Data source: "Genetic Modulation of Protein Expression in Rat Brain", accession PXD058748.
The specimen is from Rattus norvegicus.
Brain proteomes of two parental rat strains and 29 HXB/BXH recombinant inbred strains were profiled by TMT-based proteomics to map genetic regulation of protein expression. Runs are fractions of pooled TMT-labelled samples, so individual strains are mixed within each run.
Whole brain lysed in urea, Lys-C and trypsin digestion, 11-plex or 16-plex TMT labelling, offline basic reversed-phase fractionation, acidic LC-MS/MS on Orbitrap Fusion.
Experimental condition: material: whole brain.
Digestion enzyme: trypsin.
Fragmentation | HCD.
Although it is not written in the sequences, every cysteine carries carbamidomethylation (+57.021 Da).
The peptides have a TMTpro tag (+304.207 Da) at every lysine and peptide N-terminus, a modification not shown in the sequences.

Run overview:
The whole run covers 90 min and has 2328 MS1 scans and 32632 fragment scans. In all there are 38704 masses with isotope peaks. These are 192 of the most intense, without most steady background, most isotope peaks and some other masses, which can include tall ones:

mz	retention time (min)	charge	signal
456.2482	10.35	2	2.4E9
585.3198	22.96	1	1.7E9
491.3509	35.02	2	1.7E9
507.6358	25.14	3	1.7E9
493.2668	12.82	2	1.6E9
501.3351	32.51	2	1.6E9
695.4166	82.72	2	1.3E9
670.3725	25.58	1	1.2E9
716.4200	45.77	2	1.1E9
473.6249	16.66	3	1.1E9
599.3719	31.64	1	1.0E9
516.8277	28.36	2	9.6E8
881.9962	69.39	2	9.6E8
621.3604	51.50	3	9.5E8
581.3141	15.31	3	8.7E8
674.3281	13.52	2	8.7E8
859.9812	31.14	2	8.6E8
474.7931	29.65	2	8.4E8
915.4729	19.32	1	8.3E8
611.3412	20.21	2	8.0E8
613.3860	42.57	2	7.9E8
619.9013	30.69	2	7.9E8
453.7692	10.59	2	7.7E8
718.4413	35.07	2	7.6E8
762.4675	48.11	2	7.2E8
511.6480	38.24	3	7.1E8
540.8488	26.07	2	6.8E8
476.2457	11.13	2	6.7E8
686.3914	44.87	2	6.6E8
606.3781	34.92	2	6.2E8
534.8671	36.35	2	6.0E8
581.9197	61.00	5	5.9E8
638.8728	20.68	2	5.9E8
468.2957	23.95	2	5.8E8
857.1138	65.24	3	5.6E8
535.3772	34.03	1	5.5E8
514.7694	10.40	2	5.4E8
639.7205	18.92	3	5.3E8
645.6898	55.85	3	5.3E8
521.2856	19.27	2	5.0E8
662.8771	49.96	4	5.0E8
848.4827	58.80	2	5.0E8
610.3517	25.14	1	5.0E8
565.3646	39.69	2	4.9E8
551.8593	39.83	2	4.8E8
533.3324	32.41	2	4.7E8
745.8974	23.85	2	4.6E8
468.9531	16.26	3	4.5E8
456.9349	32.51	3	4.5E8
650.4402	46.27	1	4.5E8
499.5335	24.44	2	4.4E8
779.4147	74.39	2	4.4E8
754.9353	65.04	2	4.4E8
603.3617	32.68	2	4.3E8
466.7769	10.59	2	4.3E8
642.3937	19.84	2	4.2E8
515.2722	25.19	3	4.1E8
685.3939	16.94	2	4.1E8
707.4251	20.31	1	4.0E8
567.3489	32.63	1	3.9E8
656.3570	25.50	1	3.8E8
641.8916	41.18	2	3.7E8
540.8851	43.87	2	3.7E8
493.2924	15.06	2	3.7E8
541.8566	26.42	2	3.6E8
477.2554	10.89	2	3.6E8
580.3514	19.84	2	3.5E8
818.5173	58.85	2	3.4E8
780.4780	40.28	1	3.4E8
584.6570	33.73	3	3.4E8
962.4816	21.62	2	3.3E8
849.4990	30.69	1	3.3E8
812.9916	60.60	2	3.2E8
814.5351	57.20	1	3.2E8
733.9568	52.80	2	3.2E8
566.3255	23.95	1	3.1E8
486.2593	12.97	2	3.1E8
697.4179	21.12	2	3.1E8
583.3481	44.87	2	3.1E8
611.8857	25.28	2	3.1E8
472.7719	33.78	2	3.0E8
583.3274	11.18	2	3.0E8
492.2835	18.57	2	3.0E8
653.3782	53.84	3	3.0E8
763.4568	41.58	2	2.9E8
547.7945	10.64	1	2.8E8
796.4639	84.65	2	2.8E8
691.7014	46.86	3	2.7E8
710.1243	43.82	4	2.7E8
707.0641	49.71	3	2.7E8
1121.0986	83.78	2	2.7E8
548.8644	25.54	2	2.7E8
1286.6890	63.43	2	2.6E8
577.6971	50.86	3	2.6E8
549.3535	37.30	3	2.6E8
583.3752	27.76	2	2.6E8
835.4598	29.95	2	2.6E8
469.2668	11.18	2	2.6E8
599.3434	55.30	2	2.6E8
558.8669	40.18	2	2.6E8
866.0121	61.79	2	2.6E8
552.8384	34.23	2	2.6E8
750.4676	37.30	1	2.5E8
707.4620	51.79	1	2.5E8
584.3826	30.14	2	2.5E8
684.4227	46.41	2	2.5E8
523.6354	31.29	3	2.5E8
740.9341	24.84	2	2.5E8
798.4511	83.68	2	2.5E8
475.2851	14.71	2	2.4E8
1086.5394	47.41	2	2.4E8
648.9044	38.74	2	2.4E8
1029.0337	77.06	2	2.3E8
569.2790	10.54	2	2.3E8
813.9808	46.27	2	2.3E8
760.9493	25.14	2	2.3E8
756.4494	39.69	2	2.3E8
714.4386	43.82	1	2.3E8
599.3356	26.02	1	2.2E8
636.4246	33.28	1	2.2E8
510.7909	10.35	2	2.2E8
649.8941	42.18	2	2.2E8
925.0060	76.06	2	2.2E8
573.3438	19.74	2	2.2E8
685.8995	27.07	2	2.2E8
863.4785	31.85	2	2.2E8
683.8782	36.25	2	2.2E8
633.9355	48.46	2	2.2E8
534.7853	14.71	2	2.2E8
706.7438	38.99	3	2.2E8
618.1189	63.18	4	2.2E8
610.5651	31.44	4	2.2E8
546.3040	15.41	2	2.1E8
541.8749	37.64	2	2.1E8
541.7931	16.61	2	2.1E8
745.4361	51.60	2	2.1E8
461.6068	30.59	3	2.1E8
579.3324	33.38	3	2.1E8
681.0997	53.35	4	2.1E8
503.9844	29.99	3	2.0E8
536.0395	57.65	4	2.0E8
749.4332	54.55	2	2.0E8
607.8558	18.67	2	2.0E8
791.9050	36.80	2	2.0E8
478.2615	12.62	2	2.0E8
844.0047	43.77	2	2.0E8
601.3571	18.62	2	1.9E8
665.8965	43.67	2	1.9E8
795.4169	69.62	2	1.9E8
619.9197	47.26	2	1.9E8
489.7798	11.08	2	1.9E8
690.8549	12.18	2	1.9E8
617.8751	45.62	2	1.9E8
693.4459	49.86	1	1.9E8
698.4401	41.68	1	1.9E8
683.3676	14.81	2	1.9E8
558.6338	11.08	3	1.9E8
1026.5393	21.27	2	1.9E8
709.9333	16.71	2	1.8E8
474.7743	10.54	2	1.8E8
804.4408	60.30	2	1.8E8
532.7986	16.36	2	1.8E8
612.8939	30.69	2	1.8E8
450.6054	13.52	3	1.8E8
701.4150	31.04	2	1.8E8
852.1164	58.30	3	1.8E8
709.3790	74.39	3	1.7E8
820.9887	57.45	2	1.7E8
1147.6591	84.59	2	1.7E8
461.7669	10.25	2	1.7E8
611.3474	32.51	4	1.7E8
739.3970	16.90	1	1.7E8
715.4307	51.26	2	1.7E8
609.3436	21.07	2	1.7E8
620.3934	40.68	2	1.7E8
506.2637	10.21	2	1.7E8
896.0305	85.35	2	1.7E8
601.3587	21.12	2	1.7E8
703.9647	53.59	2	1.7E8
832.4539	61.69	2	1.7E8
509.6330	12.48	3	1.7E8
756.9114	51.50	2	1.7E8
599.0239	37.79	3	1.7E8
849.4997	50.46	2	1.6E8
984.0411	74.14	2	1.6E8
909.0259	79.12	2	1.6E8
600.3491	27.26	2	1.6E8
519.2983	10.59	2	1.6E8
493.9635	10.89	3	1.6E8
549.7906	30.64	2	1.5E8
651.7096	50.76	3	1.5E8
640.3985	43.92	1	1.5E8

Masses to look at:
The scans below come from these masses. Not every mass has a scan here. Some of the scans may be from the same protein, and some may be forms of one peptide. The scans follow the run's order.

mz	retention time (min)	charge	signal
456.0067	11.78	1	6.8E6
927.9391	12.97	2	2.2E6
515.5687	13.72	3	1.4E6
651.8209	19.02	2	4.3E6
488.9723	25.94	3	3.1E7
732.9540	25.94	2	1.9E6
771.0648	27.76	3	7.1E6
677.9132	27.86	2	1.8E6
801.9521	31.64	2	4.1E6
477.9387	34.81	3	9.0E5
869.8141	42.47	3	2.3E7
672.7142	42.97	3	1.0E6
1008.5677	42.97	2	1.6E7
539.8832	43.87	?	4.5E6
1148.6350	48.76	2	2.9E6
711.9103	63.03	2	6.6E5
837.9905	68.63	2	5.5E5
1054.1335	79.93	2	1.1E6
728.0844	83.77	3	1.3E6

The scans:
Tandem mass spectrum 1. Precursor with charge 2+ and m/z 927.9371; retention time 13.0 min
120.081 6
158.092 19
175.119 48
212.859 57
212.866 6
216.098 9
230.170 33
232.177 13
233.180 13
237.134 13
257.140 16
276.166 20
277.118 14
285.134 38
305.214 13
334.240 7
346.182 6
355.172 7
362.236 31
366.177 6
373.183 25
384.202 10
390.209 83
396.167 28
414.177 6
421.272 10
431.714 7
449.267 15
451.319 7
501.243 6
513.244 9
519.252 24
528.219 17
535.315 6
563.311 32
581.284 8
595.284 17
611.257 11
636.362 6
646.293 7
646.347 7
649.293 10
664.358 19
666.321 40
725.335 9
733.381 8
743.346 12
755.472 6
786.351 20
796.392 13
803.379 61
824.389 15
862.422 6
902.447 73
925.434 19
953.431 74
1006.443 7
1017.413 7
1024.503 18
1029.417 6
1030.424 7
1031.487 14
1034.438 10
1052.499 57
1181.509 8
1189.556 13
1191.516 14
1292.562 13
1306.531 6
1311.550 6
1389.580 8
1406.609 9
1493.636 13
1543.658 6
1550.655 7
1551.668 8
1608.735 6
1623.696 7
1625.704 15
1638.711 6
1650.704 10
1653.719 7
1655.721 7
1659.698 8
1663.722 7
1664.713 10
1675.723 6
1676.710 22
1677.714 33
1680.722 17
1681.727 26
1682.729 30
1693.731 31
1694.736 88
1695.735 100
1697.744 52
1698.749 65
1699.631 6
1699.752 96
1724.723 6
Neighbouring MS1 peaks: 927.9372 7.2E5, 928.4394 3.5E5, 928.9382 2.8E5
Match: GSNTCEVHFENTR (firm, 99%)
Protein: Complex I assembly factor ACAD9, mitochondrial (Acad9, B1WC61)
Identified fragments: 175.119 (y1 +R) | 276.166 (y2 +T) | 390.209 (y3 +N) | 519.252 (y4 +E) | 666.321 (y5 +F) | 803.379 (y6 +H) | 902.447 (y7 +V) | 1031.487 (y8 +E) | 1191.516 (y9 +C) | 1292.562 (y10 +T) | 1406.609 (y11 +N) | 1493.636 (y12 +S) | 362.236 (b1 +G) | 449.267 (b2 +S) | 563.311 (b3 +N) | 664.358 (b4 +T) | 824.389 (b5 +C) | 953.431 (b6 +E) | 1052.499 (b7 +V) | 1189.556 (b8 +H) | 595.284 (b8 2+) | 158.092 (y1-NH3) | 373.183 (y3-NH3) | 501.243 (y4-H2O) | 649.293 (y5-NH3) | 786.351 (y6-NH3) | 1389.580 (y11-NH3) | 646.347 (b4-H2O) | 1663.722 (b12-NH3) | 334.240 (a1) | 421.272 (a2) | 535.315 (a3) | 636.362 (a4) | 796.392 (a5) | 925.434 (a6) | 1024.503 (a7) | 216.098 (NT internal) | 237.134 (VH internal) | 257.140 (HF-CO internal) | 277.118 (FE internal) | 285.134 (HF internal) | 366.177 (EVH internal) | 384.202 (VHF internal) | 396.167 (HFE-H2O internal) | 414.177 (HFE internal) | 513.244 (EVHF internal) | 528.219 (HFEN internal) | 120.081 (imm F) | 305.214 (intact tag) | 1664.713 (b12-NH3 M+1)

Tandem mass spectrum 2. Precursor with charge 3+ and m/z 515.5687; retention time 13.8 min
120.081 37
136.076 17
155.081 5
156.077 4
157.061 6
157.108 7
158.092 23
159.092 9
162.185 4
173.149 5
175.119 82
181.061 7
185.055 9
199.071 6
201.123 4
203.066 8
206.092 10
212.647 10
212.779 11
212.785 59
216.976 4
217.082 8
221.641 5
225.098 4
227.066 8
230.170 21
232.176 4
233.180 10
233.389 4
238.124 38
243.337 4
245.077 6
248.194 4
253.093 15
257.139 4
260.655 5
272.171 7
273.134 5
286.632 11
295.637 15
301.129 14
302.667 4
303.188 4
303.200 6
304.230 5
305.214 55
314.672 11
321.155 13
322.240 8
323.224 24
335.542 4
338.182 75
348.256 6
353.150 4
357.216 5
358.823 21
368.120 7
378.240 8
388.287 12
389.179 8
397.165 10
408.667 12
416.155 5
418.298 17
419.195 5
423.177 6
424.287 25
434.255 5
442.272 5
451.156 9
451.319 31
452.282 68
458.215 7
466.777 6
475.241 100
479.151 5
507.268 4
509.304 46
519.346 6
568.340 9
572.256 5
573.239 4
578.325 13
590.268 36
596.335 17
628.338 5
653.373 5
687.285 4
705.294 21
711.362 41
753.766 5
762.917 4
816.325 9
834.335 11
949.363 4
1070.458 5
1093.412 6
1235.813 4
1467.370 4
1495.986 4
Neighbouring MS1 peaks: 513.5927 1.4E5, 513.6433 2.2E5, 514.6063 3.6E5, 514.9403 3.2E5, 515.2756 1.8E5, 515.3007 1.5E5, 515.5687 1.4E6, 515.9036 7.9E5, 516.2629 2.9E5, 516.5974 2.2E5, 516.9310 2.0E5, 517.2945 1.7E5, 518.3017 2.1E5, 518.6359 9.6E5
Match: FGSDEDDHYR (firm, 99%)
Protein: HECT domain E3 ubiquitin protein ligase 4 (Hectd4, A0A8I5ZZM0)
Identified fragments: 175.119 (y1 +R) | 338.182 (y2 +Y) | 475.241 (y3 +H) | 238.124 (y3 2+) | 590.268 (y4 +D) | 295.637 (y4 2+) | 705.294 (y5 +D) | 353.150 (y5 2+) | 834.335 (y6 +E) | 949.363 (y7 +D) | 1093.412 (y9 +GS) | 452.282 (b1 +F) | 509.304 (b2 +G) | 596.335 (b3 +S) | 711.362 (b4 +D) | 1070.458 (b7 +EDD) | 157.108 (y1-H2O) | 158.092 (y1-NH3) | 321.155 (y2-NH3) | 458.215 (y3-NH3) | 572.256 (y4-H2O) | 573.239 (y4-NH3) | 286.632 (y4-H2O 2+) | 687.285 (y5-H2O) | 816.325 (y6-H2O) | 408.667 (y6-H2O 2+) | 578.325 (b3-H2O) | 424.287 (a1) | 568.340 (a3) | 185.055 (SD-H2O internal) | 203.066 (SD internal) | 217.082 (DE-CO internal) | 225.098 (DH-CO internal) | 227.066 (DE-H2O internal) | 245.077 (DE internal) | 253.093 (DH internal) | 273.134 (HY-CO internal) | 301.129 (HY internal) | 368.120 (DDH internal) | 416.155 (DHY internal) | 120.081 (imm F) | 136.076 (imm Y) | 305.214 (intact tag)

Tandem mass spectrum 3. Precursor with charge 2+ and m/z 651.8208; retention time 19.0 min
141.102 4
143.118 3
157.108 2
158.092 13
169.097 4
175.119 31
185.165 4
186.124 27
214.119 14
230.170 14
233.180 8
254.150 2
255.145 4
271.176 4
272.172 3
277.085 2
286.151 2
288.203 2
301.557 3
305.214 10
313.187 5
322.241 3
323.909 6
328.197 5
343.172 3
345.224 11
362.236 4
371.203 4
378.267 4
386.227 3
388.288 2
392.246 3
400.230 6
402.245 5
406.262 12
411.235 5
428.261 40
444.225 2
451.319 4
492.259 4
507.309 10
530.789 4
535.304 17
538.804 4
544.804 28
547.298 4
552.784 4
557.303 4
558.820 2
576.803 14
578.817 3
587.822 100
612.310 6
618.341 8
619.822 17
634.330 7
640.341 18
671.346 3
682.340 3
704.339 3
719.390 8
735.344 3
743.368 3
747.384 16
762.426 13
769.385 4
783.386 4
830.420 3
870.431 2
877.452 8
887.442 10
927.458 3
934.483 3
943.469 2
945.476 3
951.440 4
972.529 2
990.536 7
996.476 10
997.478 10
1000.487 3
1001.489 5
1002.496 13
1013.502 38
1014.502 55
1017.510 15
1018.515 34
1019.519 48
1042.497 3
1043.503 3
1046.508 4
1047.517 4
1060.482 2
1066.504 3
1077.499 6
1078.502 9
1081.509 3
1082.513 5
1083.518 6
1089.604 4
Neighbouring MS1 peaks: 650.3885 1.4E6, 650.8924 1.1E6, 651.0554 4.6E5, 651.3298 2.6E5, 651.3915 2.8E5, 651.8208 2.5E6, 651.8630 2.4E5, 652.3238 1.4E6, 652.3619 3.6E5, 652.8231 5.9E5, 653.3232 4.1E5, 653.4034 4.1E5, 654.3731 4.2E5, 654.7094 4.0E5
Match: TEM(ox)EM(ox)GLR (good, 90%)
Protein: Hexokinase-1 (Hk1, P05708)
Identified fragments: 175.119 (y1 +R) | 288.203 (y2 +L) | 345.224 (y3 +G) | 492.259 (y4 +M(ox)) | 406.262 (b1 +T) | 535.304 (b2 +E) | 682.340 (b3 +M(ox)) | 157.108 (y1-H2O) | 158.092 (y1-NH3) | 271.176 (y2-NH3) | 328.197 (y3-NH3) | 428.261 (y4-CH4SO) | 557.303 (y5-CH4SO) | 704.339 (y6-CH4SO) | 618.341 (b3-CH4SO) | 747.384 (b4-CH4SO) | 951.440 (b6-CH4SO) | 378.267 (a1) | 507.309 (a2) | 619.822 (precursor-CH4SO 2+) | 305.214 (intact tag)

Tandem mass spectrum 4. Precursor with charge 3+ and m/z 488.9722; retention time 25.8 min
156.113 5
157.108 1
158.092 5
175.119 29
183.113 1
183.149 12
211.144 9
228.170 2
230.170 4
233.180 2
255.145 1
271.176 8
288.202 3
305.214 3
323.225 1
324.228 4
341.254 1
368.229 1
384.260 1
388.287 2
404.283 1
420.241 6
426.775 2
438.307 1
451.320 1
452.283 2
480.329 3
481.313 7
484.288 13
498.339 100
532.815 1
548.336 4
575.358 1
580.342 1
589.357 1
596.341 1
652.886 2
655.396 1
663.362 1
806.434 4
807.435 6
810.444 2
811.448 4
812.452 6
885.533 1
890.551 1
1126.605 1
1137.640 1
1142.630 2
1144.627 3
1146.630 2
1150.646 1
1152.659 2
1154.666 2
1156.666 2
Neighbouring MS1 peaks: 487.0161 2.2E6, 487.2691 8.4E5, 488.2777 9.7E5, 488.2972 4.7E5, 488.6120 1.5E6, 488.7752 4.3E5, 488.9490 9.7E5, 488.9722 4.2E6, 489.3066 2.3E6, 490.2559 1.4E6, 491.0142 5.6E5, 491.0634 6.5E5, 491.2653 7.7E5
Match: DKDPILR (firm, 99%)
Protein: 26S proteasome non-ATPase regulatory subunit 1 (Psmd1, O88761)
Identified fragments: 175.119 (y1 +R) | 288.202 (y2 +L) | 498.339 (y4 +PI) | 420.241 (b1 +D) | 426.775 (b2 2+ +K) | 484.288 (b3 2+ +D) | 532.815 (b4 2+ +P) | 589.357 (b5 2+ +I) | 157.108 (y1-H2O) | 158.092 (y1-NH3) | 271.176 (y2-NH3) | 384.260 (y3-NH3) | 480.329 (y4-H2O) | 481.313 (y4-NH3) | 596.341 (y5-NH3) | 183.149 (PI-CO internal) | 211.144 (PI internal) | 324.228 (PIL internal) | 548.336 (KD internal) | 305.214 (intact tag)

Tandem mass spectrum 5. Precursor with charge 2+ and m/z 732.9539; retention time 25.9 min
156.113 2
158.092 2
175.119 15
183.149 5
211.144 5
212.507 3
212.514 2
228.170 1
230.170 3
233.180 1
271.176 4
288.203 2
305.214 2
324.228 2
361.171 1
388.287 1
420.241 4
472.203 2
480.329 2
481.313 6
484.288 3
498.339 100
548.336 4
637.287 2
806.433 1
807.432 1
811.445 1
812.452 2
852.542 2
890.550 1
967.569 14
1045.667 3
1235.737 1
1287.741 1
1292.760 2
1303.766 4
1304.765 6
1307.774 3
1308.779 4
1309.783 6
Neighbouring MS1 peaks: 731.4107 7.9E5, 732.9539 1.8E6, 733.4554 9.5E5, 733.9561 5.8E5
The same neutral mass as scan 4, in a different charge state and at about the same time. Shared peaks include scan 4's b1, y1, y2 and y4.
Match: DKDPILR (good, 95%)
Protein: 26S proteasome non-ATPase regulatory subunit 1 (Psmd1, O88761)
Identified fragments: 175.119 (y1 +R) | 288.203 (y2 +L) | 498.339 (y4 +PI) | 1045.667 (y6 +KD) | 420.241 (b1 +D) | 852.542 (b2 +K) | 967.569 (b3 +D) | 158.092 (y1-NH3) | 271.176 (y2-NH3) | 480.329 (y4-H2O) | 481.313 (y4-NH3) | 183.149 (PI-CO internal) | 211.144 (PI internal) | 324.228 (PIL internal) | 548.336 (KD internal) | 305.214 (intact tag)

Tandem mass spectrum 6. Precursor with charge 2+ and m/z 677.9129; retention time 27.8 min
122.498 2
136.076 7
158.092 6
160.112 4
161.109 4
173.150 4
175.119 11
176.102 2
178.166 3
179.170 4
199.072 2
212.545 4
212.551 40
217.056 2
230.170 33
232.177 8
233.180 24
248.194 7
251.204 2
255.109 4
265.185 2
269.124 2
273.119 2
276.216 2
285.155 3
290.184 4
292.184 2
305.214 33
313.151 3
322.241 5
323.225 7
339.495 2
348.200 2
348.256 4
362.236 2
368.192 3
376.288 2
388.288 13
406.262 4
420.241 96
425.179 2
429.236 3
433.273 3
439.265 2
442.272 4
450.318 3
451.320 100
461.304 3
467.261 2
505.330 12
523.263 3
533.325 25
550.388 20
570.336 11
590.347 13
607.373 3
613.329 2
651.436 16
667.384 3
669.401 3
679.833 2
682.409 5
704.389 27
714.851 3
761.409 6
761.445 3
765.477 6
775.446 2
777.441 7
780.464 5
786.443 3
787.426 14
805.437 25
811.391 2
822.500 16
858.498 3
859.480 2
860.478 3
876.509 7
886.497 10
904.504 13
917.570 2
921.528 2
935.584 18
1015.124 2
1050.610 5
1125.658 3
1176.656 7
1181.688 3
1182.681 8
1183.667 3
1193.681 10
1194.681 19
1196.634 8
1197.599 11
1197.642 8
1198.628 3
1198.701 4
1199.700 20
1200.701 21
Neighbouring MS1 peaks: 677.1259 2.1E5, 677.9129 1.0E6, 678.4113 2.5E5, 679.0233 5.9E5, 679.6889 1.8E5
Match: DLGNSIK (fair, 80%)
Protein: Kinase suppressor of ras 2 (Ksr2, M0RBD3), if the peptide is right
Identified fragments: 451.320 (y1 +K) | 651.436 (y3 +SI) | 765.477 (y4 +N) | 822.500 (y5 +G) | 935.584 (y6 +L) | 420.241 (b1 +D) | 533.325 (b2 +L) | 590.347 (b3 +G) | 704.389 (b4 +N) | 904.504 (b6 +SI) | 917.570 (y6-H2O) | 886.497 (b6-H2O) | 505.330 (a2) | 876.509 (a6) | 669.401 (precursor-NH3 2+) | 285.155 (LGN internal) | 305.214 (intact tag)

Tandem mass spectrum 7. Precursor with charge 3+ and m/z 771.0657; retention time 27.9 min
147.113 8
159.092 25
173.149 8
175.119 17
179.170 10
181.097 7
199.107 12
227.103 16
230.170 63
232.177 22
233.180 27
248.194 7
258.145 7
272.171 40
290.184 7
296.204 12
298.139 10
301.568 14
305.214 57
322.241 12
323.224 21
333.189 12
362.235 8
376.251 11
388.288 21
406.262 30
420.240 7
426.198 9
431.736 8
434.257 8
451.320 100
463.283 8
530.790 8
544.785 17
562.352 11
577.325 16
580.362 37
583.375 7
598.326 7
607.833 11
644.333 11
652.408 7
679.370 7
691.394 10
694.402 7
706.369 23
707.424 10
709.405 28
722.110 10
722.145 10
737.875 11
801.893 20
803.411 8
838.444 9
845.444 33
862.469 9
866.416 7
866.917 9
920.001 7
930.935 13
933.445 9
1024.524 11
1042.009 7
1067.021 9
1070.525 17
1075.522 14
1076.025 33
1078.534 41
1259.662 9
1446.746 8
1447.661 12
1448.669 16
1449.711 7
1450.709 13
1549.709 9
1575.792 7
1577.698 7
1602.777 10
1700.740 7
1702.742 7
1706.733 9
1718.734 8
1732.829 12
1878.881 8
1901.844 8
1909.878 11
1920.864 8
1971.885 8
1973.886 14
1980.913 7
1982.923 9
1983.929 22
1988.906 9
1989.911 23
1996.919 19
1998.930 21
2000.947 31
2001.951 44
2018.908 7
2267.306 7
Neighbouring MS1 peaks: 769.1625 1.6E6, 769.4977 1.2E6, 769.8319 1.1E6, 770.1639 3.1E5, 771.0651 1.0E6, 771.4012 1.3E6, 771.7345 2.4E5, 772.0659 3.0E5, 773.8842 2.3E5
Match: TGNERPEAGAWEEEK (firm, 99%)
Protein: Ras and Rab interactor 1 (Rin1, M0R999)
Identified fragments: 451.320 (y1 +K) | 580.362 (y2 +E) | 709.405 (y3 +E) | 838.444 (y4 +E) | 1024.524 (y5 +W) | 1449.711 (y10) | 803.411 (y11 2+ +R) | 406.262 (b1 +T) | 463.283 (b2 +G) | 577.325 (b3 +N) | 706.369 (b4 +E) | 862.469 (b5 +R) | 431.736 (b5 2+) | 544.785 (b7 2+ +PE) | 644.333 (b10 2+ +AGA) | 1602.777 (b12 +WE) | 801.893 (b12 2+) | 866.416 (b13 2+ +E) | 930.935 (b14 2+ +E) | 562.352 (y2-H2O) | 691.394 (y3-H2O) | 1078.534 (y6-NH3) | 845.444 (b5-NH3) | 298.139 (PEA internal) | 426.198 (PEAGA internal) | 159.092 (imm W) | 305.214 (intact tag) | 866.917 (b13 2+ M+1)

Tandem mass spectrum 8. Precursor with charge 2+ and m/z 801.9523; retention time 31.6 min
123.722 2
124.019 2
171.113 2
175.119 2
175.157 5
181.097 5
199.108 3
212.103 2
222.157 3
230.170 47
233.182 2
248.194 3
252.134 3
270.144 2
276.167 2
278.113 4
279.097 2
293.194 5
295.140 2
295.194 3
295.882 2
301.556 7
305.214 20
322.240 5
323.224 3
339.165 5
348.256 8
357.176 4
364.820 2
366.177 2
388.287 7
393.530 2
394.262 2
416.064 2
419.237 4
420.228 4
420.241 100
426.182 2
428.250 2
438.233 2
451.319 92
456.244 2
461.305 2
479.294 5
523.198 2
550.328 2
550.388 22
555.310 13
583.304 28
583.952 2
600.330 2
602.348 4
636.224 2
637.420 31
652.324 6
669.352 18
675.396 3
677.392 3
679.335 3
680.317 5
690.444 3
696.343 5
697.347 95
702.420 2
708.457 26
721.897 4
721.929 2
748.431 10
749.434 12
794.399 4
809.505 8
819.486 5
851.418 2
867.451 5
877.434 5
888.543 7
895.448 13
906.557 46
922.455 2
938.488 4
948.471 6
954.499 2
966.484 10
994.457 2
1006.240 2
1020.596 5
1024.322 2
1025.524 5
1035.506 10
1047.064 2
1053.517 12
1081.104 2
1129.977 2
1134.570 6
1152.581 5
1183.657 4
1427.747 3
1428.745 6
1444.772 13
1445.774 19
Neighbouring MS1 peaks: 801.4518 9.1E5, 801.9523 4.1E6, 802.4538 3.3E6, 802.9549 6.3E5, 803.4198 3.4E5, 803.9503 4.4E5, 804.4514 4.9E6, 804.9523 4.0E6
Match: DYNPTASVK (firm, 99%)
Protein: Hexokinase-1 (Hk1, P05708)
Identified fragments: 451.319 (y1 +K) | 550.388 (y2 +V) | 637.420 (y3 +S) | 708.457 (y4 +A) | 809.505 (y5 +T) | 906.557 (y6 +P) | 1020.596 (y7 +N) | 1183.657 (y8 +Y) | 420.241 (b1 +D) | 583.304 (b2 +Y) | 697.347 (b3 +N) | 794.399 (b4 +P) | 895.448 (b5 +T) | 966.484 (b6 +A) | 1053.517 (b7 +S) | 1152.581 (b8 +V) | 690.444 (y4-H2O) | 888.543 (y6-H2O) | 679.335 (b3-H2O) | 680.317 (b3-NH3) | 877.434 (b5-H2O) | 948.471 (b6-H2O) | 1035.506 (b7-H2O) | 1134.570 (b8-H2O) | 555.310 (a2) | 669.352 (a3) | 867.451 (a5) | 938.488 (a6) | 1025.524 (a7) | 171.113 (PT-CO internal) | 181.097 (PT-H2O internal) | 199.108 (PT internal) | 212.103 (NP internal) | 252.134 (PTA-H2O internal) | 270.144 (PTA internal) | 278.113 (YN internal) | 357.176 (PTAS internal) | 456.244 (PTASV internal) | 305.214 (intact tag)

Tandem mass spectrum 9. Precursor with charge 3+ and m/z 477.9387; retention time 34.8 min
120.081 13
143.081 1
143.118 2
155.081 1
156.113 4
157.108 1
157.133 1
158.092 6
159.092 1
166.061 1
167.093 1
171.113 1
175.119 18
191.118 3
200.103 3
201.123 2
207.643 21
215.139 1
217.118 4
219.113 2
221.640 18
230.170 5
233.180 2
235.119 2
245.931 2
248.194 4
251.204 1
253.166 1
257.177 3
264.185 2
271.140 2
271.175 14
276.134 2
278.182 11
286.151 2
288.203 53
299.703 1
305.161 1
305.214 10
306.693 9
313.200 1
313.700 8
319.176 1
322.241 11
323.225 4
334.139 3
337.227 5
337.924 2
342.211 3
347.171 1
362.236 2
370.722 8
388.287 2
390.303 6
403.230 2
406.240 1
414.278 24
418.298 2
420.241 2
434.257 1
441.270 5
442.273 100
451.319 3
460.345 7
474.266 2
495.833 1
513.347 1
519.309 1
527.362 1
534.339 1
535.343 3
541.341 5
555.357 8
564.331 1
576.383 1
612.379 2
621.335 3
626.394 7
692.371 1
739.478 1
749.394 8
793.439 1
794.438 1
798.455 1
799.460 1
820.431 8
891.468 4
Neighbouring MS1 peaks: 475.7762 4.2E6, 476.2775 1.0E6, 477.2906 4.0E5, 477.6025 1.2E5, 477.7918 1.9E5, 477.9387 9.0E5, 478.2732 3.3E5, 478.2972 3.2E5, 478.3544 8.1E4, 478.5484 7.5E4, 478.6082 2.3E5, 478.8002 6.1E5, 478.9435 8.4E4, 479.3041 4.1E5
Match: HVAAGAFADLR (firm, 99%)
Protein: Leucine-rich repeat and fibronectin type-III domain-containing protein 3 (Lrfn3, B0BNK7)
Identified fragments: 175.119 (y1 +R) | 288.203 (y2 +L) | 403.230 (y3 +D) | 474.266 (y4 +A) | 621.335 (y5 +F) | 692.371 (y6 +A) | 749.394 (y7 +G) | 820.431 (y8 +A) | 891.468 (y9 +A) | 442.273 (b1 +H) | 221.640 (b1 2+) | 541.341 (b2 +V) | 271.175 (b2 2+) | 612.379 (b3 +A) | 306.693 (b3 2+) | 342.211 (b4 2+ +A) | 370.722 (b5 2+ +G) | 406.240 (b6 2+ +A) | 157.108 (y1-H2O) | 158.092 (y1-NH3) | 414.278 (a1) | 513.347 (a2) | 143.081 (AA internal) | 143.118 (VA-CO internal) | 171.113 (VA internal) | 191.118 (AF-CO internal) | 200.103 (AAG internal) | 219.113 (AF internal) | 271.140 (AAGA internal) | 276.134 (GAF internal) | 334.139 (FAD internal) | 347.171 (AGAF internal) | 120.081 (imm F) | 305.214 (intact tag)

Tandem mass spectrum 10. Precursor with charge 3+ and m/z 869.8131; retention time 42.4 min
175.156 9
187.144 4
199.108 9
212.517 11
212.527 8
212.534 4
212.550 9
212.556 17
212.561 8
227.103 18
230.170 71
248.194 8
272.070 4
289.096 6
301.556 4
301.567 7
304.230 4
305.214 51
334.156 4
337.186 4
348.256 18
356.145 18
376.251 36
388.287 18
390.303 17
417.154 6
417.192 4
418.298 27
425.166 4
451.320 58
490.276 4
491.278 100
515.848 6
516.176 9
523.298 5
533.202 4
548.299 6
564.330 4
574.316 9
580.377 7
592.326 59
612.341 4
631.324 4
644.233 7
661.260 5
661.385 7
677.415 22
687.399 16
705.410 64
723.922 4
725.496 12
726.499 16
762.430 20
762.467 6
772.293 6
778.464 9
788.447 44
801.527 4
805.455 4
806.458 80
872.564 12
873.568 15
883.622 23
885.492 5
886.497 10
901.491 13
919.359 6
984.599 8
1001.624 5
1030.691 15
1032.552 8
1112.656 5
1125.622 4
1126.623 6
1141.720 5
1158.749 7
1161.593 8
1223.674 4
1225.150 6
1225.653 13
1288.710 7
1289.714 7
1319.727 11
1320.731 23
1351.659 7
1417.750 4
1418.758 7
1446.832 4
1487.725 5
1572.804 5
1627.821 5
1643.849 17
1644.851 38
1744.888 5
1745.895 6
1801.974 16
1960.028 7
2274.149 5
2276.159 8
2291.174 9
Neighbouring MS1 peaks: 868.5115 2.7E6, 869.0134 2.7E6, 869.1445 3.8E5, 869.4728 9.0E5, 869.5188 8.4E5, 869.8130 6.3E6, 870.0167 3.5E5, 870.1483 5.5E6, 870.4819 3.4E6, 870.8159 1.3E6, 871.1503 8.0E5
Match: ADTLTPEECQQFKK (firm, 99%)
Protein: Septin-7 (Septin7, Q9WVC0)
Identified fragments: 451.320 (y1 +K) | 883.622 (y2 +K) | 1030.691 (y3 +F) | 515.848 (y3 2+) | 1158.749 (y4 +Q) | 1446.832 (y6 +CQ) | 723.922 (y6 2+) | 788.447 (y7 2+ +E) | 1801.974 (y9 +PE) | 901.491 (y9 2+) | 376.251 (b1 +A) | 491.278 (b2 +D) | 592.326 (b3 +T) | 705.410 (b4 +L) | 806.458 (b5 +T) | 1032.552 (b7 +PE) | 1161.593 (b8 +E) | 1141.720 (y4-NH3) | 574.316 (b3-H2O) | 687.399 (b4-H2O) | 885.492 (b6-H2O) | 348.256 (a1) | 564.330 (a3) | 677.415 (a4) | 778.464 (a5) | 199.108 (TP internal) | 227.103 (PE internal) | 289.096 (CQ internal) | 356.145 (PEE internal) | 417.154 (CQQ internal) | 516.176 (PEEC internal) | 580.377 (FK internal) | 644.233 (PEECQ internal) | 772.293 (PEECQQ internal) | 305.214 (intact tag)

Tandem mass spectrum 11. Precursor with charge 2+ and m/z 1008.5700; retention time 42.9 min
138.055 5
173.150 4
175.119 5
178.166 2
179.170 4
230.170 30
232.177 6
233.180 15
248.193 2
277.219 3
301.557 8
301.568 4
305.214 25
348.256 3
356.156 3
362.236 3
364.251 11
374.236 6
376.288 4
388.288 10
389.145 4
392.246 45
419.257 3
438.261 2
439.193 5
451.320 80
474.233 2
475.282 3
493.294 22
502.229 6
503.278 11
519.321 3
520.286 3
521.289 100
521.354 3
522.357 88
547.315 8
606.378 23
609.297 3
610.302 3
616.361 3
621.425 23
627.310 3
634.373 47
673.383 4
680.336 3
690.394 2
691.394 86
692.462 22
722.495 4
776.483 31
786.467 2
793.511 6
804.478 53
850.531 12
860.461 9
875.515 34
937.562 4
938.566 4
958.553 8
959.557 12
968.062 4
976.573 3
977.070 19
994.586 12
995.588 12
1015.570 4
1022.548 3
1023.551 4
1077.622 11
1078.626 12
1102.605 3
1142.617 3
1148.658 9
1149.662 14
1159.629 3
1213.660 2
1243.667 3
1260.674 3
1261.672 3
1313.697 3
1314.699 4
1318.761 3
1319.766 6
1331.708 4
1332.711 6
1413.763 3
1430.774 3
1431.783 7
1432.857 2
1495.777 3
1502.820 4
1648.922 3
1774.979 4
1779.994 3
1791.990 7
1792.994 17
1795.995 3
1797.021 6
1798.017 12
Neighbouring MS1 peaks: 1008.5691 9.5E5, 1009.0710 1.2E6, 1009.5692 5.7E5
Match: SEIGIAM(ox)GSGTAVAK (firm, 99%)
Protein: Sarcoplasmic/endoplasmic reticulum calcium ATPase 2 (Atp2a2, P11507)
Identified fragments: 451.320 (y1 +K) | 522.357 (y2 +A) | 621.425 (y3 +V) | 692.462 (y4 +A) | 793.511 (y5 +T) | 850.531 (y6 +G) | 937.562 (y7 +S) | 994.586 (y8 +G) | 392.246 (b1 +S) | 521.289 (b2 +E) | 634.373 (b3 +I) | 691.394 (b4 +G) | 804.478 (b5 +I) | 875.515 (b6 +A) | 1022.548 (b7 +M(ox)) | 776.483 (y5-NH3) | 976.573 (y8-H2O) | 1077.622 (y9-CH4SO) | 1148.658 (y10-CH4SO) | 1318.761 (y12-CH4SO) | 503.278 (b2-H2O) | 616.361 (b3-H2O) | 673.383 (b4-H2O) | 786.467 (b5-H2O) | 958.553 (b7-CH4SO) | 1015.570 (b8-CH4SO) | 1102.605 (b9-CH4SO) | 1159.629 (b10-CH4SO) | 1260.674 (b11-CH4SO) | 1331.708 (b12-CH4SO) | 1430.774 (b13-CH4SO) | 364.251 (a1) | 493.294 (a2) | 606.378 (a3) | 305.214 (intact tag) | 938.566 (y7 M+1) | 995.588 (y8 M+1) | 1078.626 (y9-CH4SO M+1) | 1261.672 (b11-CH4SO M+1) | 1332.711 (b12-CH4SO M+1)

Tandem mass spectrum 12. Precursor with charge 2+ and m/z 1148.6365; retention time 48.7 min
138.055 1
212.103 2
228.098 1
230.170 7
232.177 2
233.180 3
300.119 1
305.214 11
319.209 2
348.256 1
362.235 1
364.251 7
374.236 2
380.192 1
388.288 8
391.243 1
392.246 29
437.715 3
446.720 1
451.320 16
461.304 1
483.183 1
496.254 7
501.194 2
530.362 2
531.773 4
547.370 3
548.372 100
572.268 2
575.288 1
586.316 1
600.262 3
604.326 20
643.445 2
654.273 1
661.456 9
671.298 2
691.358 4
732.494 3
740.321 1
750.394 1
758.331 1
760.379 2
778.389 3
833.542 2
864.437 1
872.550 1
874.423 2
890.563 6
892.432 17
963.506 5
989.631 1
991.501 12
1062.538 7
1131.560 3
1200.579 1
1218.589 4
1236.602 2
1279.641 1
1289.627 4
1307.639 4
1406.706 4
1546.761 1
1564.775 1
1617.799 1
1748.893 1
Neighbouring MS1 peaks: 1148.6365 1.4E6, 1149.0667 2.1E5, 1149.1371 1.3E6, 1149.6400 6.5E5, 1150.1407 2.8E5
Match: SPDSSNVASSAVGTALPK (firm, 99%)
Protein: HECT domain E3 ubiquitin protein ligase 4 (Hectd4, A0A8I5ZZM0)
Identified fragments: 451.320 (y1 +K) | 548.372 (y2 +P) | 661.456 (y3 +L) | 732.494 (y4 +A) | 833.542 (y5 +T) | 890.563 (y6 +G) | 989.631 (y7 +V) | 392.246 (b1 +S) | 604.326 (b3 +PD) | 691.358 (b4 +S) | 778.389 (b5 +S) | 892.432 (b6 +N) | 991.501 (b7 +V) | 1062.538 (b8 +A) | 1236.602 (b10 +SS) | 1307.639 (b11 +A) | 1406.706 (b12 +V) | 1564.775 (b14 +GT) | 1748.893 (b16 +AL) | 530.362 (y2-H2O) | 643.445 (y3-H2O) | 872.550 (y6-H2O) | 586.316 (b3-H2O) | 760.379 (b5-H2O) | 874.423 (b6-H2O) | 1131.560 (b9-H2O) | 1218.589 (b10-H2O) | 1289.627 (b11-H2O) | 1546.761 (b14-H2O) | 1617.799 (b15-H2O) | 364.251 (a1) | 461.304 (a2) | 750.394 (a5) | 864.437 (a6) | 963.506 (a7) | 1279.641 (a11) | 300.119 (PDS internal) | 501.194 (PDSSN internal) | 600.262 (PDSSNV internal) | 305.214 (intact tag)

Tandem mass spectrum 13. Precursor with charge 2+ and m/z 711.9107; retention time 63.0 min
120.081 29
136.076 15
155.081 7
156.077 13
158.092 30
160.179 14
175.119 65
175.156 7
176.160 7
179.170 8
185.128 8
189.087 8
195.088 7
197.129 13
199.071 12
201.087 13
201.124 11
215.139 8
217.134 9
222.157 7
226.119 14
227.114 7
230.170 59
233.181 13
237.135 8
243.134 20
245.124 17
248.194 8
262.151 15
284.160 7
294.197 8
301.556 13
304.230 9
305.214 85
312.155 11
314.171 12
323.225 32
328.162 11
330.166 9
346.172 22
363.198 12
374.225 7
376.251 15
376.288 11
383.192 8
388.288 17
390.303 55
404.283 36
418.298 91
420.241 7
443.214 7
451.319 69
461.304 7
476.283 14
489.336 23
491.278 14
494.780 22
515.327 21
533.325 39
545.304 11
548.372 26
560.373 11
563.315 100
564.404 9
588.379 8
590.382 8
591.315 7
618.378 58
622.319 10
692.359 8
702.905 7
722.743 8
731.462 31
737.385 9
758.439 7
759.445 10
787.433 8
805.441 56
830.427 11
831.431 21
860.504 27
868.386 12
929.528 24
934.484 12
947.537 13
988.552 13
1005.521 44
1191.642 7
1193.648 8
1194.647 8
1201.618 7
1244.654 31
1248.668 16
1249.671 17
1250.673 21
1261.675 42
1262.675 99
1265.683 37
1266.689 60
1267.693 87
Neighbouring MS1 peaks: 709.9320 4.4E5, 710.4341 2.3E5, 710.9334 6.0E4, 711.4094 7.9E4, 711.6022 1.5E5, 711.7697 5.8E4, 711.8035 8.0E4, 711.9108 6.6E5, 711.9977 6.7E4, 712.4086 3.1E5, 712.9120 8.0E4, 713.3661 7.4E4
Match: IAELESLTSR (firm, 99%)
Protein: ELKS/Rab6-interacting/CAST family member 1 (Erc1, Q811U3)
Identified fragments: 175.119 (y1 +R) | 262.151 (y2 +S) | 363.198 (y3 +T) | 476.283 (y4 +L) | 563.315 (y5 +S) | 692.359 (y6 +E) | 805.441 (y7 +L) | 934.484 (y8 +E) | 1005.521 (y9 +A) | 418.298 (b1 +I) | 489.336 (b2 +A) | 618.378 (b3 +E) | 731.462 (b4 +L) | 860.504 (b5 +E) | 947.537 (b6 +S) | 158.092 (y1-NH3) | 245.124 (y2-NH3) | 346.172 (y3-NH3) | 545.304 (y5-H2O) | 787.433 (y7-H2O) | 929.528 (b6-H2O) | 390.303 (a1) | 590.382 (a3) | 702.905 (precursor-H2O 2+) | 312.155 (LES-H2O internal) | 314.171 (AEL internal) | 330.166 (LES internal) | 443.214 (AELE internal) | 305.214 (intact tag)

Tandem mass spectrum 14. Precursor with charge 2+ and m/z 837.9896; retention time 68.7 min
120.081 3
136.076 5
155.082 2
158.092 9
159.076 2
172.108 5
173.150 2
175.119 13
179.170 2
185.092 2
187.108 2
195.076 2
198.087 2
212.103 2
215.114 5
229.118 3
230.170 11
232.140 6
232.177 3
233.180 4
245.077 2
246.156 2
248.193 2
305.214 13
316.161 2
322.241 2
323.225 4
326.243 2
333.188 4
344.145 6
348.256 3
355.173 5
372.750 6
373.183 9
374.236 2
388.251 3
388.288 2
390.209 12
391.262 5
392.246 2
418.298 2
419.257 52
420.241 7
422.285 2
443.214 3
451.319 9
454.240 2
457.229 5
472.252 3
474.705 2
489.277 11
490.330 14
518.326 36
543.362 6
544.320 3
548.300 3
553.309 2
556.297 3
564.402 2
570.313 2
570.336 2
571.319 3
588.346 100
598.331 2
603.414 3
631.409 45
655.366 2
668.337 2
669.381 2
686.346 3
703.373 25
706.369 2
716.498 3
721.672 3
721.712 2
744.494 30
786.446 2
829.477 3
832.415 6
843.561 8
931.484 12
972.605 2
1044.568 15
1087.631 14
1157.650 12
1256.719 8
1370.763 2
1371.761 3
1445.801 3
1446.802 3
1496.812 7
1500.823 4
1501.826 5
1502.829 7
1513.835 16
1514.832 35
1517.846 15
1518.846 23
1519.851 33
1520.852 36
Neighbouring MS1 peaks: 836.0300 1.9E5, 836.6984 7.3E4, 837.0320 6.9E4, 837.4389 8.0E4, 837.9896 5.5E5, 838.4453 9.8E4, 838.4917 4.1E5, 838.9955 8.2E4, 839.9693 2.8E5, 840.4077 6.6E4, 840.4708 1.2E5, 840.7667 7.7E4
Match: NVLIVEDVVGTGR (firm, 99%)
Protein: Phosphoribosyl transferase domain containing 1 (Prtfdc1, A0ABK0LLE0)
Identified fragments: 175.119 (y1 +R) | 232.140 (y2 +G) | 333.188 (y3 +T) | 390.209 (y4 +G) | 489.277 (y5 +V) | 588.346 (y6 +V) | 703.373 (y7 +D) | 832.415 (y8 +E) | 931.484 (y9 +V) | 1044.568 (y10 +I) | 1157.650 (y11 +L) | 1256.719 (y12 +V) | 419.257 (b1 +N) | 518.326 (b2 +V) | 631.409 (b3 +L) | 744.494 (b4 +I) | 843.561 (b5 +V) | 972.605 (b6 +E) | 1087.631 (b7 +D) | 158.092 (y1-NH3) | 215.114 (y2-NH3) | 316.161 (y3-NH3) | 373.183 (y4-NH3) | 472.252 (y5-NH3) | 570.336 (y6-H2O) | 571.319 (y6-NH3) | 686.346 (y7-NH3) | 391.262 (a1) | 490.330 (a2) | 603.414 (a3) | 716.498 (a4) | 829.477 (precursor-NH3 2+) | 159.076 (GT internal) | 229.118 (VE internal) | 245.077 (ED internal) | 326.243 (VLI internal) | 344.145 (VED internal) | 443.214 (VEDV internal) | 457.229 (IVED internal) | 305.214 (intact tag)

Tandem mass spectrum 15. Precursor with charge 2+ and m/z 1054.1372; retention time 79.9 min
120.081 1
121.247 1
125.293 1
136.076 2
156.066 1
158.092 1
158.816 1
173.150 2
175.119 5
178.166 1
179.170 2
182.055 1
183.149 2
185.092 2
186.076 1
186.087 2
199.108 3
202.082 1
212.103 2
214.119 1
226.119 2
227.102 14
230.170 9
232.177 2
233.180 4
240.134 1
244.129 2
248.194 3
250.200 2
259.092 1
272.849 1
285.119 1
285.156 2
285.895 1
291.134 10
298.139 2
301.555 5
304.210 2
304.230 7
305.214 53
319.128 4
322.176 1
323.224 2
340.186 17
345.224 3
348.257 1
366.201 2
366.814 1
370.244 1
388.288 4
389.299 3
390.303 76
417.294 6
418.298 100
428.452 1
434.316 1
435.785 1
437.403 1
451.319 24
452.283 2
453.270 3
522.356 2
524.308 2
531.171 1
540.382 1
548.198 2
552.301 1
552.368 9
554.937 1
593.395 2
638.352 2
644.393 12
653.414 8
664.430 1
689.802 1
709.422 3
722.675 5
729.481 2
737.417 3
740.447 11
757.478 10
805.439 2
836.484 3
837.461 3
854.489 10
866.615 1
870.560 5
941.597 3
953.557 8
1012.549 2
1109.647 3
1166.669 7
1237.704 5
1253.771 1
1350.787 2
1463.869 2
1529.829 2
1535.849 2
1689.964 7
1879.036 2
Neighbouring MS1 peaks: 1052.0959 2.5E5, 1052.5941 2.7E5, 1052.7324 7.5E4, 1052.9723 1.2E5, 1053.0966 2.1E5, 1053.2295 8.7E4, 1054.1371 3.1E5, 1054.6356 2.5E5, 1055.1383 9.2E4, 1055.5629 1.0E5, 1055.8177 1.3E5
Match: IPELLAGGVVNSTTK (firm, 99%)
Protein: Leukocyte elastase inhibitor (Serpinb1b, F8WGA3)
Identified fragments: 451.319 (y1 +K) | 552.368 (y2 +T) | 653.414 (y3 +T) | 740.447 (y4 +S) | 854.489 (y5 +N) | 953.557 (y6 +V) | 1109.647 (y8 +GV) | 1166.669 (y9 +G) | 1237.704 (y10 +A) | 1350.787 (y11 +L) | 1463.869 (y12 +L) | 1689.964 (y14 +PE) | 418.298 (b1 +I) | 644.393 (b3 +PE) | 757.478 (b4 +L) | 870.560 (b5 +L) | 941.597 (b6 +A) | 1253.771 (b10) | 836.484 (y5-H2O) | 837.461 (y5-NH3) | 390.303 (a1) | 729.481 (a4) | 186.087 (AGG internal) | 199.108 (PE-CO internal) | 202.082 (NS internal) | 214.119 (VN internal) | 227.102 (PE internal) | 285.156 (AGGV internal) | 322.176 (PEL-H2O internal) | 340.186 (PEL internal) | 453.270 (PELL internal) | 524.308 (PELLA internal) | 305.214 (intact tag)

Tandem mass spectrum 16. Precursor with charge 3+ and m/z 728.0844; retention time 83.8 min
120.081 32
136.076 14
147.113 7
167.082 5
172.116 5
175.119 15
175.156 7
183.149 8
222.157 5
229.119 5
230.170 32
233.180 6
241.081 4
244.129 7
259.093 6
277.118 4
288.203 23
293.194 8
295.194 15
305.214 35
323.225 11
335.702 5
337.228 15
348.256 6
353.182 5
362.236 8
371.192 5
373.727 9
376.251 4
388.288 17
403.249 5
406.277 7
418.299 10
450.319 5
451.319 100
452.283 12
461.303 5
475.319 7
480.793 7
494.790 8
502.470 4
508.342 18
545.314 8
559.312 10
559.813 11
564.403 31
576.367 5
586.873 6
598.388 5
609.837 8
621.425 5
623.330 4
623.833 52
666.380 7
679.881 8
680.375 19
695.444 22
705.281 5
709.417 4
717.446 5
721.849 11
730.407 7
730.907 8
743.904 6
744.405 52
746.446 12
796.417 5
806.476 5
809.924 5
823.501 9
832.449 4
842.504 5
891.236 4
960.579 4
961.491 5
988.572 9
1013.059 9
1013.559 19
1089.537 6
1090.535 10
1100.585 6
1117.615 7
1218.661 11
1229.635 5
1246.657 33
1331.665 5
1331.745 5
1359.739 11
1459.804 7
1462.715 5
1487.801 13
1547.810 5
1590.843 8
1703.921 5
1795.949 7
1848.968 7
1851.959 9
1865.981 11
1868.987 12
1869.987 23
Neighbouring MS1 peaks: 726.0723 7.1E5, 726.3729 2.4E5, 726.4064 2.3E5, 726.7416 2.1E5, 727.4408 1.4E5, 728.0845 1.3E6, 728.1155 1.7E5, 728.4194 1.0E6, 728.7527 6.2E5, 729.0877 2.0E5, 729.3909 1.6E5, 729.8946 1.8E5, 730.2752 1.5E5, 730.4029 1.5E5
Match: GLRDLEEEIQMLK (firm, 99%)
Protein: ELKS/Rab6-interacting/CAST family member 1 (Erc1, Q811U3)
Identified fragments: 451.319 (y1 +K) | 564.403 (y2 +L) | 695.444 (y3 +M) | 823.501 (y4 +Q) | 362.236 (b1 +G) | 475.319 (b2 +L) | 746.446 (b4 +RD) | 373.727 (b4 2+) | 988.572 (b6 +LE) | 494.790 (b6 2+) | 1117.615 (b7 +E) | 559.312 (b7 2+) | 1246.657 (b8 +E) | 623.833 (b8 2+) | 1359.739 (b9 +I) | 680.375 (b9 2+) | 1487.801 (b10 +Q) | 744.405 (b10 2+) | 809.924 (b11 2+ +M) | 806.476 (y4-NH3) | 842.504 (b5-NH3) | 1100.585 (b7-NH3) | 1229.635 (b8-NH3) | 960.579 (a6) | 1218.661 (a8) | 1331.745 (a9) | 1459.804 (a10) | 353.182 (EIQ-H2O internal) | 371.192 (EIQ internal) | 305.214 (intact tag) | 559.813 (b7 2+ M+1)

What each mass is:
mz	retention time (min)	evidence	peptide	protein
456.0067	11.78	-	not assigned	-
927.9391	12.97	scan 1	GSNTCEVHFENTR	Acad9
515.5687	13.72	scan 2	FGSDEDDHYR	Hectd4
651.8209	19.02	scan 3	TEM(ox)EM(ox)GLR	Hk1
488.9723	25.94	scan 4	DKDPILR	Psmd1
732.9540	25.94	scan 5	DKDPILR	Psmd1
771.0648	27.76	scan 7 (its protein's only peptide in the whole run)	TGNERPEAGAWEEEK	Rin1 (rests on one peptide)
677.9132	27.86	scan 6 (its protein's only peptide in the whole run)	DLGNSIK (uncertain)	Ksr2, if the peptide is right (rests on one peptide)
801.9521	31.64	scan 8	DYNPTASVK	Hk1
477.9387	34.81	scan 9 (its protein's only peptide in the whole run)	HVAAGAFADLR	Lrfn3 (rests on one peptide)
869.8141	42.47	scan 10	ADTLTPEECQQFKK	Septin7
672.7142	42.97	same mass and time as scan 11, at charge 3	SEIGIAM(ox)GSGTAVAK	Atp2a2
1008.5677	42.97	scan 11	SEIGIAM(ox)GSGTAVAK	Atp2a2
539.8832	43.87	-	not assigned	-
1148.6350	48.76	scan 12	SPDSSNVASSAVGTALPK	Hectd4
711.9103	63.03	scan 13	IAELESLTSR	Erc1
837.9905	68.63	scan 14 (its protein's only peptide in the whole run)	NVLIVEDVVGTGR	Prtfdc1 (rests on one peptide)
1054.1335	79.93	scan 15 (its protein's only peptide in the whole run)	IPELLAGGVVNSTTK	Serpinb1b (rests on one peptide)
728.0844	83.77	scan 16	GLRDLEEEIQMLK	Erc1

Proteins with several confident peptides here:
- Scans 2 and 12: 2 peptides of HECT domain E3 ubiquitin protein ligase 4 (Hectd4, A0A8I5ZZM0). These scans cover residues 908-917 and 2853-2870 of its 4506 residues.
- Scans 3 and 8: 2 peptides of Hexokinase-1 (Hk1, P05708). These scans cover residues 54-62 and 493-500 of its 918 residues.
- Scans 13 and 16: 2 peptides of ELKS/Rab6-interacting/CAST family member 1 (Erc1, Q811U3). These scans cover residues 397-409 and 751-760 of its 948 residues.